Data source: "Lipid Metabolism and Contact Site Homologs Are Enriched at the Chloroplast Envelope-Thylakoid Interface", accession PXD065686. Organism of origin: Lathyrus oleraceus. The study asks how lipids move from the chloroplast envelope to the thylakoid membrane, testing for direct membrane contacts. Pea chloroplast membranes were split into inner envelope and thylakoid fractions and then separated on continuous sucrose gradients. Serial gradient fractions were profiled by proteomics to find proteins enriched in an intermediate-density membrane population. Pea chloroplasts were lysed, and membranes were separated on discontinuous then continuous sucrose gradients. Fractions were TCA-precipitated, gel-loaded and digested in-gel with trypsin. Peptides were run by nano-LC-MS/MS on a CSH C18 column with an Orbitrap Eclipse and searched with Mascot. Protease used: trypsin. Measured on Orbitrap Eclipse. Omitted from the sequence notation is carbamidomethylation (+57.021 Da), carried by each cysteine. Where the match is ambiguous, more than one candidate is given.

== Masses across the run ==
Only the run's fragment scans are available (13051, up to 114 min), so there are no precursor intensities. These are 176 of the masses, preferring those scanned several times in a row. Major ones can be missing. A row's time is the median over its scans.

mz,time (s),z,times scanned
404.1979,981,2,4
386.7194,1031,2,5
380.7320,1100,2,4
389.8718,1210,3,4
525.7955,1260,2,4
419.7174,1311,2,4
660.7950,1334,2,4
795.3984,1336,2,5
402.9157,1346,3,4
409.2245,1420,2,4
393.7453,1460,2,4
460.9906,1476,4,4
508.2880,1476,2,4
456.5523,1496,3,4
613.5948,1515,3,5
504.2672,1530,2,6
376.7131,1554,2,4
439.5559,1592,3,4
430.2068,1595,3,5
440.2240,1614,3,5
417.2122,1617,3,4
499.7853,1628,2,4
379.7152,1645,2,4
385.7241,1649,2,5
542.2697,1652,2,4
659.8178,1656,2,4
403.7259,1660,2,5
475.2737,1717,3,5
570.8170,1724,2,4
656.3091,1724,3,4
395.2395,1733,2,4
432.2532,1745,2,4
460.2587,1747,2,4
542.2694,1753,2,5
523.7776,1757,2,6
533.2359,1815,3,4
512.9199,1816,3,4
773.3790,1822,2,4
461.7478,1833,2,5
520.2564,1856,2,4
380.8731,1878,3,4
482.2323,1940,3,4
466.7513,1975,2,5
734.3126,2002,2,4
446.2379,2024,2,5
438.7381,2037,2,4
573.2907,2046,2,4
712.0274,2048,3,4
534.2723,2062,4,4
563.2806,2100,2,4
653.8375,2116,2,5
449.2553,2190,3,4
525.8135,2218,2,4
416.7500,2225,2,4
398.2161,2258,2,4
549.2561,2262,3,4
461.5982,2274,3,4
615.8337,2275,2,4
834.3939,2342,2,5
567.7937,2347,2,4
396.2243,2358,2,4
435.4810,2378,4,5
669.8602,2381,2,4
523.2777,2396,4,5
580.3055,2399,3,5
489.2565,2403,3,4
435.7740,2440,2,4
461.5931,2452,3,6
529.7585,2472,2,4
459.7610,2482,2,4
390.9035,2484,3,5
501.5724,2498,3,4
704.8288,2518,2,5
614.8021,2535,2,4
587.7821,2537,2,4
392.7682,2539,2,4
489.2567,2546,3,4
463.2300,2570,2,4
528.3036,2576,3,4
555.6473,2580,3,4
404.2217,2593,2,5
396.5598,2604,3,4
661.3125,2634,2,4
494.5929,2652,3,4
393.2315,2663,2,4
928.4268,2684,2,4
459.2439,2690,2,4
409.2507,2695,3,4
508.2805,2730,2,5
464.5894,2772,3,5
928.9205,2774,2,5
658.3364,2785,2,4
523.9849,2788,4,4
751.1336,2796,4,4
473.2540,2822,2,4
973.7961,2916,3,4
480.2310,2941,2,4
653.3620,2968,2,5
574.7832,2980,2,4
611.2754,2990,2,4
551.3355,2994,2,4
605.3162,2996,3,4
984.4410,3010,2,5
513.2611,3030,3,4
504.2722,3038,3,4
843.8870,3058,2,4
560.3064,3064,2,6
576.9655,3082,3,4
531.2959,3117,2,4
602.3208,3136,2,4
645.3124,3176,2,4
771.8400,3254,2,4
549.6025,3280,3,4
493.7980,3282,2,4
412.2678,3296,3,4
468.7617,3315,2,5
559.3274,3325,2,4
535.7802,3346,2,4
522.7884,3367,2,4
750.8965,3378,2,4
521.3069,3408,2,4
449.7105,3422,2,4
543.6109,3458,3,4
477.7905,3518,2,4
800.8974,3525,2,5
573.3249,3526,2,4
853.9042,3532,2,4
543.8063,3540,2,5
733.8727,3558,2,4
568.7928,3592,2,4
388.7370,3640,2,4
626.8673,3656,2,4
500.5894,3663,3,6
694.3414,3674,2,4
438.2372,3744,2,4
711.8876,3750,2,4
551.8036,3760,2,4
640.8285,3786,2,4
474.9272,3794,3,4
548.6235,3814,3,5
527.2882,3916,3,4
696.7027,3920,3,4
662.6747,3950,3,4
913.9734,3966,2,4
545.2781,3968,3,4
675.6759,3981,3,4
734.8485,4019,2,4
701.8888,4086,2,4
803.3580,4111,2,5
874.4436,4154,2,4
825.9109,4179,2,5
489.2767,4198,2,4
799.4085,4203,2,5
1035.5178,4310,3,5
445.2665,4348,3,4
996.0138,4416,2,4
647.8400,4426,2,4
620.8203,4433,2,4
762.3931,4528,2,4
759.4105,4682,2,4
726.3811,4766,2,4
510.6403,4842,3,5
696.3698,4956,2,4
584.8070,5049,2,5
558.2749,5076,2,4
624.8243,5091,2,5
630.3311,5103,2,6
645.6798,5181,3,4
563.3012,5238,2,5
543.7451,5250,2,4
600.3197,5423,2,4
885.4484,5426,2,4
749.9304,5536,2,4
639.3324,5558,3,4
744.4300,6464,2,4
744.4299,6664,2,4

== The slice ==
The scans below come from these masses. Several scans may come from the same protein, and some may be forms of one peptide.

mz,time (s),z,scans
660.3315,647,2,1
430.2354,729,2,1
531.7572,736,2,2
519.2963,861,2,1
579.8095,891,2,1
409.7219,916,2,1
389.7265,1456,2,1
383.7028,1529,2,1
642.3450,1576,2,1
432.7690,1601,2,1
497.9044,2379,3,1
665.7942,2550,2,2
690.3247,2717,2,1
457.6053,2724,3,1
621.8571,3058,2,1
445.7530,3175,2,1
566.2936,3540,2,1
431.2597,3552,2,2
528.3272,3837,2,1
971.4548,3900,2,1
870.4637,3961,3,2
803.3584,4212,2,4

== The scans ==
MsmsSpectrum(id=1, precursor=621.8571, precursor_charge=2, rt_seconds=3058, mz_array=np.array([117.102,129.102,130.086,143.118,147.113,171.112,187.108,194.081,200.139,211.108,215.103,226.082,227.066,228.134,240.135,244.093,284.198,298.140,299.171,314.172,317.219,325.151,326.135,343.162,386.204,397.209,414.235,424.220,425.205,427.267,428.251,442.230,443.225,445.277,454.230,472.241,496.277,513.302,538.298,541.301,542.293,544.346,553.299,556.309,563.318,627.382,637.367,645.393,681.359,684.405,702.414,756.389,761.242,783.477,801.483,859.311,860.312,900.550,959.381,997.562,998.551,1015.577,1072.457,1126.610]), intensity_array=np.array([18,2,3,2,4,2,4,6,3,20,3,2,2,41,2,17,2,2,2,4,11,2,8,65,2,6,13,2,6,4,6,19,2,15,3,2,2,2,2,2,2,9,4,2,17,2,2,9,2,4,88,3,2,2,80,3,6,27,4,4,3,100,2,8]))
Fragment assignments:
129.102  y1-18
130.086  y1-17
143.118  internal GI-28
147.113  y1
171.112  internal GI
187.108  internal DV-28
200.139  a2
211.108  b2-17
215.103  internal DV
228.134  b2
244.093  internal QD
299.171  internal QGI
314.172  internal DVV
317.219  y3
325.151  b3-18
326.135  b3-17
343.162  b3
386.204  internal GTVQ
414.235  a4
424.220  b4-18
425.205  b4-17
427.267  y4-18
428.251  y4-17
442.230  b4
445.277  y4
513.302  a5
541.301  b5
544.346  y5
563.318  y11-18^2
627.382  y6-18
645.393  y6
681.359  b7-18
684.405  y7-18
702.414  y7
783.477  y8-18
801.483  y8
900.550  y9
997.562  y10-18
998.551  y10-17
1015.577  y10
1126.610  y11-17
Suggested sequence: VQDVVGTVQGIK (prob. 99%)

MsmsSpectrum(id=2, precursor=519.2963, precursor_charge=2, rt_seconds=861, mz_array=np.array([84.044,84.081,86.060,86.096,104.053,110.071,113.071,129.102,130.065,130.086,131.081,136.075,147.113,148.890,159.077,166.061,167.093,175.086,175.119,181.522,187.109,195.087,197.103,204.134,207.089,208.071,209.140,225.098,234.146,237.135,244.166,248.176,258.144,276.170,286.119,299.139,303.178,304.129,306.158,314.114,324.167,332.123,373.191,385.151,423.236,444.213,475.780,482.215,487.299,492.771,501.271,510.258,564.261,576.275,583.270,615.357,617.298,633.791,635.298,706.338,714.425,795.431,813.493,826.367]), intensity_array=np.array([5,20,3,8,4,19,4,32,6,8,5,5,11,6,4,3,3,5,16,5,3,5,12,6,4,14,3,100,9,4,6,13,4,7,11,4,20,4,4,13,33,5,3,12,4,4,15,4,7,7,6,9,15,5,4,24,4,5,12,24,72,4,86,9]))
Fragment assignments:
84.044  Imm-Q-17
86.096  Imm-L/I
110.071  Imm-H
175.119  y1
197.103  a2
207.089  b2-18
209.140  internal HV-28
225.098  b2
237.135  internal HV
306.158  b3-18
324.167  b3
423.236  b4
475.780  y8^2
487.299  y4
615.357  y5
714.425  y6
813.493  y7
Suggested sequence: SHVVQQAIR (prob. 99%)

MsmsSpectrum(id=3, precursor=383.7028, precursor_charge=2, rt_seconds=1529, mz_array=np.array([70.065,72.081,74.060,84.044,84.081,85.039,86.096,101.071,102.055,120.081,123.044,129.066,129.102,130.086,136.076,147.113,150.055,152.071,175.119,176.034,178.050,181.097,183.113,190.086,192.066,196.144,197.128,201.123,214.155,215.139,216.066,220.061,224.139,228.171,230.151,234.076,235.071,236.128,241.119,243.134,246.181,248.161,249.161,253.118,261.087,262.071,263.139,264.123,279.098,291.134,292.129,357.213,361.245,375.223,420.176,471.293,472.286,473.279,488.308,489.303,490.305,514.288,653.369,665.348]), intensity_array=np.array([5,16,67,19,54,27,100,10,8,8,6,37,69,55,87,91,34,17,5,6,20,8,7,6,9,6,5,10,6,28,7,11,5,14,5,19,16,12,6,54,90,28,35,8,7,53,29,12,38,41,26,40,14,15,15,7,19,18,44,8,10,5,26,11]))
Fragment assignments: no assignments
Suggested sequence: none found

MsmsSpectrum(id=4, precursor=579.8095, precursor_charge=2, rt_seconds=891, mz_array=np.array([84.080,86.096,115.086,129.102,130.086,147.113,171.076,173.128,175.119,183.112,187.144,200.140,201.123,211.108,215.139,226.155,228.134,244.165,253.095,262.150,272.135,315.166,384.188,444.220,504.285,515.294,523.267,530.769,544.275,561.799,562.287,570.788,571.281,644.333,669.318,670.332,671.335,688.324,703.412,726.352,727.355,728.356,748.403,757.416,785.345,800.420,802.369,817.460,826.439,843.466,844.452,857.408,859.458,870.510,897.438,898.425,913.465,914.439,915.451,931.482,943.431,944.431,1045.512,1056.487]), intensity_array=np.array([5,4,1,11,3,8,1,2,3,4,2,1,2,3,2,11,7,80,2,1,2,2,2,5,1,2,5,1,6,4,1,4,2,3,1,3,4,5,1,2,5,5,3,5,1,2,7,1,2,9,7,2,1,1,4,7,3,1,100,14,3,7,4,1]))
Fragment assignments:
84.080  Imm-K-17
86.096  Imm-L/I
129.102  y1-18
130.086  y1-17
147.113  y1
173.128  internal SL-28
183.112  internal SL-18
200.140  a2
201.123  internal SL
211.108  b2-17
226.155  y2-18
228.134  b2
244.165  y2
272.135  internal RD
315.166  b3
384.188  b4-18
515.294  y4
523.267  y9^2
757.416  y6
800.420  b7
826.439  y7-18
844.452  y7
897.438  b8-18
898.425  b8-17
913.465  y8-18
915.451  b8
931.482  y8
Suggested sequence: LNSSLERDPK (prob. 99%)

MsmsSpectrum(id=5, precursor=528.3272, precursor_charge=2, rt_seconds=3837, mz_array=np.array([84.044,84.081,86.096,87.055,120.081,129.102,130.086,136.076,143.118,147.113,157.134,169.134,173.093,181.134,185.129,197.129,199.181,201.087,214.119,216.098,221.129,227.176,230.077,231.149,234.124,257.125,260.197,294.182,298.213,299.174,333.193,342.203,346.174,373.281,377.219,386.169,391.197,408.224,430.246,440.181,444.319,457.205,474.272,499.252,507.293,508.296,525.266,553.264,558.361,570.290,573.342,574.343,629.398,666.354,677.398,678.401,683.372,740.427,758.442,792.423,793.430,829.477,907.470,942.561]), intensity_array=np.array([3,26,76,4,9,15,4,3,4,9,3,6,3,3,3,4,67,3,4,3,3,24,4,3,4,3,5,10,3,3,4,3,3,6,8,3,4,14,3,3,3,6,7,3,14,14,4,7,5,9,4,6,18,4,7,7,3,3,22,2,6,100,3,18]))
Fragment assignments:
84.044  Imm-E-18
84.081  Imm-K-17
86.096  Imm-L/I
87.055  Imm-N
129.102  y1-18
130.086  y1-17
147.113  y1
157.134  internal LA-28
173.093  internal AE-28
185.129  internal LA
199.181  a2
201.087  internal AE
227.176  b2
257.125  internal ANA
260.197  y2
298.213  b3
299.174  internal NAL
373.281  y3
386.169  internal AEAN
444.319  y4
558.361  y5
629.398  y6
683.372  b7
740.427  y7-18
758.442  y7
829.477  y8
942.561  y9
Suggested sequence: ILAEANALLK (prob. 99%)
Probable second peptide in the scan: KTFPVTNDGLVNFK, charge 3, m/z 527.29; its peaks: y2 294.182, b3 377.219, y3 408.224, b4 474.272, y4 507.293, b5 573.342, y6 677.398, y7 792.423

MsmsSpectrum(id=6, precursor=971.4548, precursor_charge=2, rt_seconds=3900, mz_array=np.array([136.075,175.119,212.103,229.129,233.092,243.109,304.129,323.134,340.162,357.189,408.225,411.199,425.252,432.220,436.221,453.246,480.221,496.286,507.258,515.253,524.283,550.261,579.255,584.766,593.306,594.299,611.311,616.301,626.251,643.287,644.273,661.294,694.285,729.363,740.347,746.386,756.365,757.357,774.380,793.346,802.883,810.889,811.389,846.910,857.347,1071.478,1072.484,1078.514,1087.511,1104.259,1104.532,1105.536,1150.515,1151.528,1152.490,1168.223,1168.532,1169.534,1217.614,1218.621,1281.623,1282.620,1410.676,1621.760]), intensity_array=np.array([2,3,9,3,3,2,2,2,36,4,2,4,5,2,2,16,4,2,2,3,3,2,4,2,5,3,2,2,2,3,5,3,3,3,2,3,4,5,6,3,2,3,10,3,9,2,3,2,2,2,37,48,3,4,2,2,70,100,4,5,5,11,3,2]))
Fragment assignments:
136.075  Imm-Y
175.119  y1
233.092  b2-18
304.129  b3-18
340.162  internal PNQ
411.199  internal APNQ
432.220  y3
453.246  internal PNQI
579.255  y4
584.766  y9^2
643.287  b6-18
644.273  b6-17
661.294  b6
694.285  y5
746.386  a7
756.365  b7-18
757.357  b7-17
774.380  b7
793.346  y6-64
810.889  y13^2
857.347  y6
1071.478  y8
1104.532  y9-64
1105.536  y9-64+i
1150.515  y9-18
1168.532  y9
1169.534  y9+i
1217.614  y10-64
1218.621  y10-64+i
1281.623  y10
Suggested sequence: YSAPNQIPTIYDM[Oxidation]QER (prob. 99%)

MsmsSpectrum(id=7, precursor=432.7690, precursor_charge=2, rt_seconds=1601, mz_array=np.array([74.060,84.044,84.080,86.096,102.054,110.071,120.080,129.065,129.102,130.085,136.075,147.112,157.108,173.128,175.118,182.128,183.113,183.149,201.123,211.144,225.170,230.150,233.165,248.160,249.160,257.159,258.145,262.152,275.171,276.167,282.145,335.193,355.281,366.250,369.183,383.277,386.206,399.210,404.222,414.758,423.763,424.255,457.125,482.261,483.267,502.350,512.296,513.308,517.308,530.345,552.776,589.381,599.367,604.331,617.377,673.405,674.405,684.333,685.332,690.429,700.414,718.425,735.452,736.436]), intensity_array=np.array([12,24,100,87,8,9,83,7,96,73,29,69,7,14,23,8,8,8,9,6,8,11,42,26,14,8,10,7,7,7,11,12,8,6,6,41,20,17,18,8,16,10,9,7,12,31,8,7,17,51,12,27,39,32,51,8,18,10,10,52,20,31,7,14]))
Fragment assignments:
74.060  Imm-T
84.080  Imm-K-17
86.096  Imm-L/I
120.080  Imm-F
129.102  y1-18
130.085  y1-17
147.112  y1
230.150  y2-18
248.160  y2
335.193  y3
355.281  a3
366.250  b3-17
383.277  b3
423.763  parent-18^2
424.255  parent-17^2
482.261  y4
502.350  a4
530.345  b4
589.381  a5
599.367  b5-18
617.377  b5
690.429  a6
700.414  b6-18
718.425  b6
Suggested sequence: RLLFSTK (prob. 99%)

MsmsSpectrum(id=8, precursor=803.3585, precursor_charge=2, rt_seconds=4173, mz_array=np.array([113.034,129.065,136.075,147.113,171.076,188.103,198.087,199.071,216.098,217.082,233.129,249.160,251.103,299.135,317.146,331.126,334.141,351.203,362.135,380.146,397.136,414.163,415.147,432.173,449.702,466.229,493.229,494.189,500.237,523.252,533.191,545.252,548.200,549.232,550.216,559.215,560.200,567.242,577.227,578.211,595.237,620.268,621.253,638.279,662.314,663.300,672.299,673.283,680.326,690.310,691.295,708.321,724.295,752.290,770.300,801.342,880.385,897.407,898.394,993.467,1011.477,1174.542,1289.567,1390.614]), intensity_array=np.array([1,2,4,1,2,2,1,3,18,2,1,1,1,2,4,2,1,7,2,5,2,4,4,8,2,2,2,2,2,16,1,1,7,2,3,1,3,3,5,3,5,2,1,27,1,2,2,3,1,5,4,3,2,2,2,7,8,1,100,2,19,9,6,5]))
Fragment assignments: no assignments
Suggested sequence: no reliable match

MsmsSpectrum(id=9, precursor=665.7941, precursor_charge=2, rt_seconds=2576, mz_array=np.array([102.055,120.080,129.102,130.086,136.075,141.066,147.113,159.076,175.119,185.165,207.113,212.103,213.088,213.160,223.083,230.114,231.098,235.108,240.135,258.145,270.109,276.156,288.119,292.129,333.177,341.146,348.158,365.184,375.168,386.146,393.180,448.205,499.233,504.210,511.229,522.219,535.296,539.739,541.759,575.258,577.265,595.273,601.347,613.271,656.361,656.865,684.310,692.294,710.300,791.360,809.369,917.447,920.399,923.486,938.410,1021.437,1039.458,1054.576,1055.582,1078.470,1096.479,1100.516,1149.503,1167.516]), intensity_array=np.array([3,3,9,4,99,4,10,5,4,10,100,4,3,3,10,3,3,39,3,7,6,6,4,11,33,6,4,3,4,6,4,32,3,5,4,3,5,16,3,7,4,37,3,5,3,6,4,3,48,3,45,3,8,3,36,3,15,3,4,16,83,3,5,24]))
Fragment assignments:
102.055  Imm-E
120.080  Imm-F
129.102  y1-18
130.086  y1-17
136.075  Imm-Y
141.066  internal GT-18
147.113  y1
159.076  internal GT
207.113  a2
212.103  internal AGT-18
213.088  internal TE-18
230.114  internal AGT
231.098  internal TE
235.108  b2
258.145  y2-18
270.109  internal GTE-18
276.156  y2
288.119  internal GTE
292.129  b3
333.177  y3
365.184  a4
375.168  b4-18
393.180  b4
448.205  y4
504.210  b5-18
511.229  y9-18^2
522.219  b5
539.739  y10-18^2
575.258  y11-18^2
577.265  y5-18
595.273  y5
692.294  y6-18
710.300  y6
791.360  y7-18
809.369  y7
920.399  y8-18
938.410  y8
1039.458  y9
1078.470  y10-18
1096.479  y10
1149.503  y11-18
1167.516  y11
Suggested sequence: YAGTEVDFN[Deamidated]GEK (prob. 99%)

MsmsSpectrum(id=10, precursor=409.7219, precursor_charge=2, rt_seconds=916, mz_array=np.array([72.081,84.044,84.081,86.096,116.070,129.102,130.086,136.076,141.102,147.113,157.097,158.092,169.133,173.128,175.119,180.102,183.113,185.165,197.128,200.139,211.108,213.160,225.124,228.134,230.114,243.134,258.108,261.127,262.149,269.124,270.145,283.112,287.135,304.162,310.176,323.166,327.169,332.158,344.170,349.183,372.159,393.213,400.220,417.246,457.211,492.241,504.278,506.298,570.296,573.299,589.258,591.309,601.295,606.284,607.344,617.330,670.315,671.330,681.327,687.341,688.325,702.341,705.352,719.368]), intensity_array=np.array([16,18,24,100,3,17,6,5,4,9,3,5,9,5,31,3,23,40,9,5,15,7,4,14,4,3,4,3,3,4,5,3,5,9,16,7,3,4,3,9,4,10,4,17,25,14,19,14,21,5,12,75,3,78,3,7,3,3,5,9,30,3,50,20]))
Relative to scan 4, the neutral mass is about 340.18 Da lighter. Recurring here: scan 4's b2. Moved by the same mass: that scan's y4 to 175.119 (y1 here), y6 to 417.246 (y3 here), y7 to 504.278 (y4 here), y8 to 591.309 (y5 here).
Fragment assignments:
84.044  Imm-E-18
86.096  Imm-L/I
158.092  y1-17
175.119  y1
200.139  a2
211.108  b2-17
225.124  internal LE-18
228.134  b2
243.134  internal LE
287.135  y2-17
304.162  y2
400.220  y3-17
417.246  y3
504.278  y4
573.299  y5-18
591.309  y5
687.341  y6-18
688.325  y6-17
705.352  y6
Suggested sequence: LNSSLER (prob. 99%)

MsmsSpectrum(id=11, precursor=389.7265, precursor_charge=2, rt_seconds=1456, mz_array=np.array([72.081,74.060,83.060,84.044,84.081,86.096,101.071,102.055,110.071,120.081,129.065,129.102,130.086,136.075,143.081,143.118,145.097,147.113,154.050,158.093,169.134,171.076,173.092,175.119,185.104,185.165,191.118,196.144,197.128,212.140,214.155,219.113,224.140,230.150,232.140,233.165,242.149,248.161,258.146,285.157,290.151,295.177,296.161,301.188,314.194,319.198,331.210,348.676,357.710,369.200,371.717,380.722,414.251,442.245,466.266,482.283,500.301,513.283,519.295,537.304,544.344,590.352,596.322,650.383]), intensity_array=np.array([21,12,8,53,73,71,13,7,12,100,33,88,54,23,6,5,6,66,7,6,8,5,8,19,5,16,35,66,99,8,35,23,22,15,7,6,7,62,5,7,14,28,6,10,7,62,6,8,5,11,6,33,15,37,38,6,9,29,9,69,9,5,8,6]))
Fragment assignments:
74.060  Imm-T
84.044  Imm-Q-17
84.081  Imm-K-17
86.096  Imm-L/I
101.071  a1
120.081  Imm-F
129.102  y1-18
130.086  y1-17
145.097  internal AT-28
147.113  y1
173.092  internal AT
191.118  internal AF-28
214.155  a2
219.113  internal AF
224.140  b2-18
230.150  y2-18
242.149  b2
248.161  y2
290.151  internal AFA
295.177  b3-18
296.161  b3-17
301.188  y3-18
319.198  y3
380.722  parent-18^2
442.245  b4-18
466.266  y4
513.283  b5-18
519.295  y5-18
537.304  y5
650.383  y6
Suggested sequence: QIAFATK (prob. 99%)

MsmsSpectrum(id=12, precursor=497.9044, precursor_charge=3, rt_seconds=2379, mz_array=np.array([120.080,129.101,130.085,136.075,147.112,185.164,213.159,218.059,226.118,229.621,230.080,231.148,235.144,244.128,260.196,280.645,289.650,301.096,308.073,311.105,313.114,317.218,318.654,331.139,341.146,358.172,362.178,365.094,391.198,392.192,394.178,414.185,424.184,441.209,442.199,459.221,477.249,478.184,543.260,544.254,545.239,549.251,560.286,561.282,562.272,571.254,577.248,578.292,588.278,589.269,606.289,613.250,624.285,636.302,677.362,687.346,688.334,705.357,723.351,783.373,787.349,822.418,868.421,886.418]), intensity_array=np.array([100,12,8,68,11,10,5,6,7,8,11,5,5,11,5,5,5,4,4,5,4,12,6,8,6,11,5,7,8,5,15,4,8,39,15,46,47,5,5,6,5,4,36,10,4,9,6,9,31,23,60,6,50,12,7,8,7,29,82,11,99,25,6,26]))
Fragment assignments:
120.080  Imm-F
129.101  y1-18
130.085  y1-17
136.075  Imm-Y
147.112  y1
218.059  internal CG
226.118  b2-18
244.128  b2
260.196  y2
308.073  internal M[Oxidation]C
311.105  internal YM[Oxidation]
317.218  y3
341.146  b3-17
358.172  b3
362.178  y6-64^2
365.094  internal M[Oxidation]CG
394.178  y6^2
441.209  b4-18
459.221  b4
477.249  y4
560.286  y5-64
578.292  a5
588.278  b5-18
606.289  b5
624.285  y5
677.362  a6
687.346  b6-18
688.334  b6-17
705.357  b6
723.351  y6-64
787.349  y6
822.418  y7-64
868.421  b7
886.418  y7
Suggested sequence: KDNTFVYM[Oxidation]CGLK (prob. 99%)

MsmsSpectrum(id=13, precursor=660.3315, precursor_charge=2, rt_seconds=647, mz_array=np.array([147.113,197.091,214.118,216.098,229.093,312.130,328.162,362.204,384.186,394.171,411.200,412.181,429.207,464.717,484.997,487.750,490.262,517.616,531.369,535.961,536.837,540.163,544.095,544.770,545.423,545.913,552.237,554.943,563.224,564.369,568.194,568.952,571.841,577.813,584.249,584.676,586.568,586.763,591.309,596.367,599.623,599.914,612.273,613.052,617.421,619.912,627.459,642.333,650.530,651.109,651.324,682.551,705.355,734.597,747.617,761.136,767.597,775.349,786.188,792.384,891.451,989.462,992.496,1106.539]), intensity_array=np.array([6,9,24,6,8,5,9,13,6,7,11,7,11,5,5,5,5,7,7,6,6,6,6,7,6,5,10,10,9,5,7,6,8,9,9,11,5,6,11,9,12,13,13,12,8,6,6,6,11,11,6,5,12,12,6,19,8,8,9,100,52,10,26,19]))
Fragment assignments:
147.113  y1
197.091  b2-17
214.118  b2
216.098  internal NT
229.093  internal NN
328.162  b3
362.204  y3
411.200  b4-18
412.181  b4-17
429.207  b4
487.750  y9-18^2
490.262  y4
544.770  y10-18^2
591.309  y5
651.324  parent-18^2
705.355  y6
775.349  y7-17
792.384  y7
891.451  y8
992.496  y9
1106.539  y10
Suggested sequence: VNNTVSNTQSQK (prob. 99%)

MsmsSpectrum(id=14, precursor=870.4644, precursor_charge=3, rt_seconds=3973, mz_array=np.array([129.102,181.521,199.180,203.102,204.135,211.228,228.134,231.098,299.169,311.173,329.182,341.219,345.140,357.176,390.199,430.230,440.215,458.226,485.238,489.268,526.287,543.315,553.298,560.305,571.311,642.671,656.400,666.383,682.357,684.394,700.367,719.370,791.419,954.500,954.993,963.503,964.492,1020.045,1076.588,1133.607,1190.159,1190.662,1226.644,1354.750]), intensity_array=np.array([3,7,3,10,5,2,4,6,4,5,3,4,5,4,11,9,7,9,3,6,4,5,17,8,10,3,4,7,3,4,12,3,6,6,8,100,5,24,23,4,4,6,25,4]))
Fragment assignments:
129.102  y1-18
203.102  a2
204.135  y2
228.134  internal GGI
231.098  b2
341.219  internal GGIL
345.140  b4
357.176  internal EGGI
390.199  y4
430.230  a5
440.215  b5-18
458.226  b5
485.238  internal PSTAQ
489.268  y5
543.315  a6
553.298  b6-18
560.305  y6
571.311  b6
656.400  a7
666.383  b7-18
684.394  b7
954.500  y20-18^2
954.993  y20-17^2
963.503  y20^2
1020.045  y21^2
1076.588  y22^2
1190.159  y25^2
1190.662  y25^2+i
1226.644  y13
Suggested sequence: TEGGILLPSTAQSKPQGGEVVAVGEGK (prob. 90%)

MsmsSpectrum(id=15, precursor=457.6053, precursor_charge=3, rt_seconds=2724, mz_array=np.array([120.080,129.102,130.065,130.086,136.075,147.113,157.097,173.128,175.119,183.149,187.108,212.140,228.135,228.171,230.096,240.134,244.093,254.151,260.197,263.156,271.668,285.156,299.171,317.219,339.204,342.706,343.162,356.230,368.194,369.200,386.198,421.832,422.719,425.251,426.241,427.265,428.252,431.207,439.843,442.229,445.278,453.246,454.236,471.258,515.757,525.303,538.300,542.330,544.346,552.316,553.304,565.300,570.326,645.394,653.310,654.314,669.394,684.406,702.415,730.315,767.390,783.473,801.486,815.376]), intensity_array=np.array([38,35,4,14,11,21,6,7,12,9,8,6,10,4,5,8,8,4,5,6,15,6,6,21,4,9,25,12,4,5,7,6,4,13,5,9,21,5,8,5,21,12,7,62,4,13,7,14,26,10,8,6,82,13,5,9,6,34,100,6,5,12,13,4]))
Against scan 1, the neutral mass is about 128.09 Da heavier. Recurring here: that scan's y1, y3, y4, y5, y6, y7 and y8. Moved by the same mass: scan 1's b2 to 356.230 (b3 here), b3 to 471.258 (b4 here), b4 to 570.326 (b5 here), b5 to 669.394 (b6 here).
Fragment assignments:
129.102  y1-18
130.086  y1-17
147.113  y1
157.097  internal VG
228.135  internal VQ
228.171  b2
244.093  internal QD
260.197  y2
285.156  internal VQG
299.171  internal QGI
317.219  y3
339.204  b3-17
342.706  y7-18^2
343.162  internal VQD
356.230  b3
427.265  y4-18
428.252  y4-17
442.229  internal VQDV
445.278  y4
453.246  b4-18
471.258  b4
542.330  a5
544.346  y5
552.316  b5-18
553.304  b5-17
570.326  b5
645.394  y6
669.394  b6
684.406  y7-18
702.415  y7
783.473  y8-18
801.486  y8
Suggested sequence: KVQDVVGTVQGIK (prob. 99%)

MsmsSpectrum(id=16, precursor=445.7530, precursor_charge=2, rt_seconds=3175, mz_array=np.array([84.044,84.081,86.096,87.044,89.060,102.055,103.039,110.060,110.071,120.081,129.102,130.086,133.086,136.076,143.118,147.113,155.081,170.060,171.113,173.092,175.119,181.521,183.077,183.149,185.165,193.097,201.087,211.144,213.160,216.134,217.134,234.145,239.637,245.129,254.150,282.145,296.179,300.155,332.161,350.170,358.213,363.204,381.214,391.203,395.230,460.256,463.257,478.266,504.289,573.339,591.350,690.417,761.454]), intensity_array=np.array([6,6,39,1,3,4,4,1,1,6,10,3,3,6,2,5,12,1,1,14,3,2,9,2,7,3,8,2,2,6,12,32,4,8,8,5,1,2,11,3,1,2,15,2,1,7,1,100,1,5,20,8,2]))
Fragment assignments:
84.044  Imm-E-18
84.081  Imm-K-17
86.096  Imm-L/I
102.055  a1
120.081  Imm-F
129.102  y1-18
130.086  y1-17
143.118  internal AV-28
147.113  y1
171.113  internal AV
173.092  a2
183.077  b2-18
183.149  internal LP-28
185.165  internal VL-28
201.087  b2
211.144  internal LP
213.160  internal VL
216.134  y2-18
217.134  internal PF-28
234.145  y2
239.637  y4^2
245.129  internal PF
282.145  b3-18
296.179  y5^2
300.155  b3
332.161  internal PFS
358.213  internal LPF
363.204  y3-18
381.214  y3
395.230  b4-18
460.256  y4-18
478.266  y4
573.339  y5-18
591.350  y5
690.417  y6
761.454  y7
Suggested sequence: EAVLPFSK (prob. 99%)

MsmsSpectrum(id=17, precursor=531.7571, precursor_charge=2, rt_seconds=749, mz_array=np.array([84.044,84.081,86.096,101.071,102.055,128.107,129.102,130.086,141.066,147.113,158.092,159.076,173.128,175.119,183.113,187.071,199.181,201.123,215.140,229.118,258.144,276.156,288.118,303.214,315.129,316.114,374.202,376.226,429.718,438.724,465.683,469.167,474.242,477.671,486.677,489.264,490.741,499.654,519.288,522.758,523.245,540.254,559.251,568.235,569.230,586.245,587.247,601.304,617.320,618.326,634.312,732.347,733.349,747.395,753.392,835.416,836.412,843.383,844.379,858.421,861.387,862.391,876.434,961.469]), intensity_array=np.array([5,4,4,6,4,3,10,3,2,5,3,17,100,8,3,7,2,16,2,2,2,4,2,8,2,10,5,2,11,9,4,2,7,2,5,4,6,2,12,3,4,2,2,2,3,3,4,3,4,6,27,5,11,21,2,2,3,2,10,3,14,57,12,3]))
Fragment assignments:
84.044  Imm-E-18
84.081  Imm-K-17
101.071  Imm-Q
102.055  Imm-E
129.102  y1-18
130.086  y1-17
147.113  y1
173.128  a2
183.113  b2-18
201.123  b2
258.144  y2-18
276.156  y2
489.264  y4
617.320  y5
618.326  y5+i
732.347  y6
733.349  y6+i
843.383  y7-18
844.379  y7-17
861.387  y7
862.391  y7+i
Suggested sequence: TVEDQNVEK with an M+1 precursor (prob. 90%)

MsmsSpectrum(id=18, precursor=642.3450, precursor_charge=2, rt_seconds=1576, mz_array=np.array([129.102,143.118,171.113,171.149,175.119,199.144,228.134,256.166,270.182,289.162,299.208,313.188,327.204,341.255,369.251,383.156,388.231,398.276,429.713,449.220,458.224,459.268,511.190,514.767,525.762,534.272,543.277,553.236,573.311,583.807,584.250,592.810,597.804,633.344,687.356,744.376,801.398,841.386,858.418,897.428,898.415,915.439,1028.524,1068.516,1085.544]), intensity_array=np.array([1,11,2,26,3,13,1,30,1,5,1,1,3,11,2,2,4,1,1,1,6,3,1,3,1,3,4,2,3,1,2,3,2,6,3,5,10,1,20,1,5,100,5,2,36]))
Fragment assignments:
143.118  internal GI-28
171.113  internal GI
171.149  a2
175.119  y1
199.144  b2
228.134  internal GIG
256.166  b3
270.182  internal VGI
289.162  y2
327.204  internal VGIG
341.255  a4
369.251  b4
388.231  y3
429.713  y9^2
458.224  y10^2
459.268  y4
514.767  y11^2
543.277  y12^2
573.311  y5
592.810  y13^2
633.344  parent-18^2
687.356  y6
744.376  y7
801.398  y8
841.386  y9-17
858.418  y9
898.415  y10-17
915.439  y10
1028.524  y11
1068.516  y12-17
1085.544  y12
Suggested sequence: VVGIGGGGNNAVNR (prob. 99%)

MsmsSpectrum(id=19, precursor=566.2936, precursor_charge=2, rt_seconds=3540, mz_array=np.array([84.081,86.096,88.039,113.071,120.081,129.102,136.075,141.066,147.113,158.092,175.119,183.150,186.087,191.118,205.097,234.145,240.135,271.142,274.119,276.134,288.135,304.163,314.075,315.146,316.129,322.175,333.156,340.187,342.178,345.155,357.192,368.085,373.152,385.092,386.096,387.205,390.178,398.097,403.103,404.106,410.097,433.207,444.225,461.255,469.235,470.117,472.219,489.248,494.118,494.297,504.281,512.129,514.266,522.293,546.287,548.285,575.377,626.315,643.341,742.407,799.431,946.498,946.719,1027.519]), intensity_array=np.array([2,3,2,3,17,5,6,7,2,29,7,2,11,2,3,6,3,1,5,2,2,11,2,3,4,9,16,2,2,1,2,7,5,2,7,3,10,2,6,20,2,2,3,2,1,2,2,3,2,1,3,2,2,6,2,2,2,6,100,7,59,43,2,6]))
Fragment assignments:
86.096  Imm-L/I
120.081  Imm-F
158.092  a2
175.119  y1
186.087  b2
205.097  internal FG
276.134  internal AFG
304.163  y2
315.146  b3-18
316.129  b3-17
322.175  y5^2
333.156  b3
340.187  internal PLE
373.152  b4-17
390.178  b4
433.207  y3
472.219  b5-17
489.248  b5
546.287  y4
626.315  y5-17
643.341  y5
742.407  y6
799.431  y7
946.498  y8
Suggested sequence: NAFGVPLEER (prob. 99%)

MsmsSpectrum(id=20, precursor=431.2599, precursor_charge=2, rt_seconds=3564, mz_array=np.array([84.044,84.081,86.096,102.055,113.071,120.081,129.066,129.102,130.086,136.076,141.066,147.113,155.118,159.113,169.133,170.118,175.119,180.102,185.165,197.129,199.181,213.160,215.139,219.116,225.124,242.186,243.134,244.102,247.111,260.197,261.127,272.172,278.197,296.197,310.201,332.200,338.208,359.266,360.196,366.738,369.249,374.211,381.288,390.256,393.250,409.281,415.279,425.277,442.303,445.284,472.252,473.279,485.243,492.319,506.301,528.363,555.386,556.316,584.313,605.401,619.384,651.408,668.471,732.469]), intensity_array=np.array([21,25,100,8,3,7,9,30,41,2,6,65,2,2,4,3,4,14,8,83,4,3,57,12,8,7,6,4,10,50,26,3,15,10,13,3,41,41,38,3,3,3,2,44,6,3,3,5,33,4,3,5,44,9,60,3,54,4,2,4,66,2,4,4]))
Fragment assignments:
84.044  Imm-E-18
84.081  Imm-K-17
86.096  Imm-L/I
102.055  a1
129.102  y1-18
130.086  y1-17
147.113  y1
185.165  internal VL-28
213.160  internal VL
215.139  a2
219.116  internal M[Oxidation]V-28
225.124  b2-18
242.186  y2-18
243.134  b2
247.111  internal M[Oxidation]V
260.197  y2
261.127  internal LM[Oxidation]
338.208  b3-18
359.266  y3
360.196  internal LM[Oxidation]V
366.738  y6^2
374.211  internal LLM[Oxidation]
442.303  y4-64
473.279  internal LLM[Oxidation]V
485.243  b4-18
506.301  y4
555.386  y5-64
584.313  b5-18
619.384  y5
651.408  b6-64
668.471  y6-64
732.469  y6
Suggested sequence: ELLM[Oxidation]VLK (prob. 99%)

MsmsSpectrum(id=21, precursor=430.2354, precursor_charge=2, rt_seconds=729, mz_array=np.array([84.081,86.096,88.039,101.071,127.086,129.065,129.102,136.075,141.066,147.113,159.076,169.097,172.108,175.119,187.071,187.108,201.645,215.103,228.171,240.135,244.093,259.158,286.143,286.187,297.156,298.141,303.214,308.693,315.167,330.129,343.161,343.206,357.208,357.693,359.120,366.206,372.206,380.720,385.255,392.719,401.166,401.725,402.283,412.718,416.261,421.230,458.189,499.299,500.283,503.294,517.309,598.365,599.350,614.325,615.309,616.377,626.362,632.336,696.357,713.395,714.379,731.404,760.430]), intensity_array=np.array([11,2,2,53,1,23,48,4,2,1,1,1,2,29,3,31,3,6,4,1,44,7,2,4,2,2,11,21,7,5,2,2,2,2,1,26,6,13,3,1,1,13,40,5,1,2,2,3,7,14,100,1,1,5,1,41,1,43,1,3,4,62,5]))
Fragment assignments:
84.081  Imm-K-17
88.039  Imm-D
101.071  a2
129.065  b2
159.076  internal AD-28
175.119  y1
187.071  internal AD
187.108  internal DV-28
215.103  internal DV
228.171  internal VK
244.093  b3
259.158  y4^2
286.187  y2-17
303.214  y2
308.693  y5^2
315.167  a4
330.129  internal DVD
343.161  b4
357.693  y6-17^2
366.206  y6^2
385.255  y3-17
392.719  y7-18^2
401.166  internal ADVD
401.725  y7^2
402.283  y3
421.230  parent-18^2
458.189  b5
499.299  y4-18
500.283  y4-17
517.309  y4
598.365  y5-18
599.350  y5-17
616.377  y5
713.395  y6-18
714.379  y6-17
731.404  y6
Suggested sequence: GADVDVKR (prob. 99%)

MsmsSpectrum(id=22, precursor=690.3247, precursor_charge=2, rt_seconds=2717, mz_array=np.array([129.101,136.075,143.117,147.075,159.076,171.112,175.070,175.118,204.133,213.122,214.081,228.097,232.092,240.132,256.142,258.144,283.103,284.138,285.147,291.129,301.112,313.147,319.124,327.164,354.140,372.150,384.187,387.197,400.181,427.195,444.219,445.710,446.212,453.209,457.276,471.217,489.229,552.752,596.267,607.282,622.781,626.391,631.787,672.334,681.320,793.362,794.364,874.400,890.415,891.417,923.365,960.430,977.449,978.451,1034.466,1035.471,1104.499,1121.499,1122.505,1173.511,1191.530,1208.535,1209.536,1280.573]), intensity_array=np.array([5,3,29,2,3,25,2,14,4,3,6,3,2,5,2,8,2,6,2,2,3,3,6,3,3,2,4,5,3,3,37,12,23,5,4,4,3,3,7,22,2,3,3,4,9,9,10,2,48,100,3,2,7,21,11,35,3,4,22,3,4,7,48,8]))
Fragment assignments:
136.075  Imm-Y
143.117  a2
147.075  internal SS-28
159.076  internal AS
171.112  b2
175.070  internal SS
175.118  y1
214.081  internal SSG-18
232.092  internal SSG
240.132  b3-18
256.142  internal PW-28
258.144  b3
284.138  internal PW
319.124  internal SSGS
327.164  b4-18
384.187  b5-18
387.197  y3
427.195  y4-17
444.219  y4
445.710  y7^2
446.212  y7^2+i
471.217  b6-18
489.229  b6
607.282  y5
793.362  y6
794.364  y6+i
890.415  y7
891.417  y7+i
977.449  y8
978.451  y8+i
1034.466  y9
1035.471  y9+i
1121.499  y10
1122.505  y10+i
1208.535  y11
1209.536  y11+i
Suggested sequence: VASSGSPWYGPDR with an M+1 precursor (prob. 90%)

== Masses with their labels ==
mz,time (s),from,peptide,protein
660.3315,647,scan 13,VNNTVSNTQSQK,AIG1-type G domain-containing protein (A0A9D5GZA4)
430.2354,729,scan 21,GADVDVKR,Rubredoxin family protein (A0A9D4YKM3)
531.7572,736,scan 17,TVEDQNVEK with an M+1 precursor,Uncharacterized protein (A0A9D4XBI3)
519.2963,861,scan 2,SHVVQQAIR,AIG1-type G domain-containing protein (A0A9D5GZA4)
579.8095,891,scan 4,LNSSLERDPK,SLH domain-containing protein (A0A9D4YFH8)
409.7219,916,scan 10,LNSSLER,SLH domain-containing protein (A0A9D4YFH8)
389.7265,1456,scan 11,QIAFATK,"Carbamoyl phosphate synthase arginine-specific large chain, chloroplastic (A0A9D5AP59)"
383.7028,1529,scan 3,unknown,-
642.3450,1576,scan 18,VVGIGGGGNNAVNR,ftsZ
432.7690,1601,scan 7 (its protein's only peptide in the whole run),RLLFSTK,psaI (rests on one peptide)
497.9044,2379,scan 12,KDNTFVYM[Oxidation]CGLK,PETH
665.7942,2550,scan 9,YAGTEVDFN[Deamidated]GEK,"20 kDa chaperonin, chloroplastic (A0A9D5GY82)"
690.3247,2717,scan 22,VASSGSPWYGPDR with an M+1 precursor,AB80 (or a close relative)
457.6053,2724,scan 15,KVQDVVGTVQGIK,AIG1-type G domain-containing protein (A0A9D5GZA4)
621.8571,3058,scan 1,VQDVVGTVQGIK,AIG1-type G domain-containing protein (A0A9D5GZA4)
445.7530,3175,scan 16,EAVLPFSK,"Carbamoyl phosphate synthase arginine-specific large chain, chloroplastic (A0A9D5AP59)"
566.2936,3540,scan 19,NAFGVPLEER,Uncharacterized protein (A0A9D4XBI3)
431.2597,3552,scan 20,ELLM[Oxidation]VLK,Large ribosomal subunit protein uL10c (A0A9D4X4R9)
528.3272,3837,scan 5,ILAEANALLK,AIG1-type G domain-containing protein (A0A9D5GZA4)
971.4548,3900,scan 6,YSAPNQIPTIYDM[Oxidation]QER,PsbP C-terminal domain-containing protein (A0A9D4WJD8)
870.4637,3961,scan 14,TEGGILLPSTAQSKPQGGEVVAVGEGK,"20 kDa chaperonin, chloroplastic (A0A9D5GY82)"
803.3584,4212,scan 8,unknown,-

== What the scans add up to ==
- Scans 1, 2, 5, 13 and 15: 5 peptides of AIG1-type G domain-containing protein (KIW84_014572, A0A9D5GZA4). These scans cover residues 723-734, 860-872, 974-982 and 1032-1041 of its 1455 residues.
- Scans 4 and 10: 2 peptides of SLH domain-containing protein (KIW84_022914, A0A9D4YFH8). These scans cover residues 184-193 of its 527 residues.
- Scans 9 and 14: 2 peptides of 20 kDa chaperonin, chloroplastic (KIW84_013778, A0A9D5GY82). These scans cover residues 81-107 and 129-140 of its 254 residues.
- Scans 11 and 16: 2 peptides of Carbamoyl phosphate synthase arginine-specific large chain, chloroplastic (KIW84_057661, A0A9D5AP59). These scans cover residues 578-584 and 983-990 of its 1169 residues.
- Scans 17 and 19: 2 peptides of Uncharacterized protein (KIW84_040967, A0A9D4XBI3). These scans cover residues 165-173 and 331-340 of its 658 residues.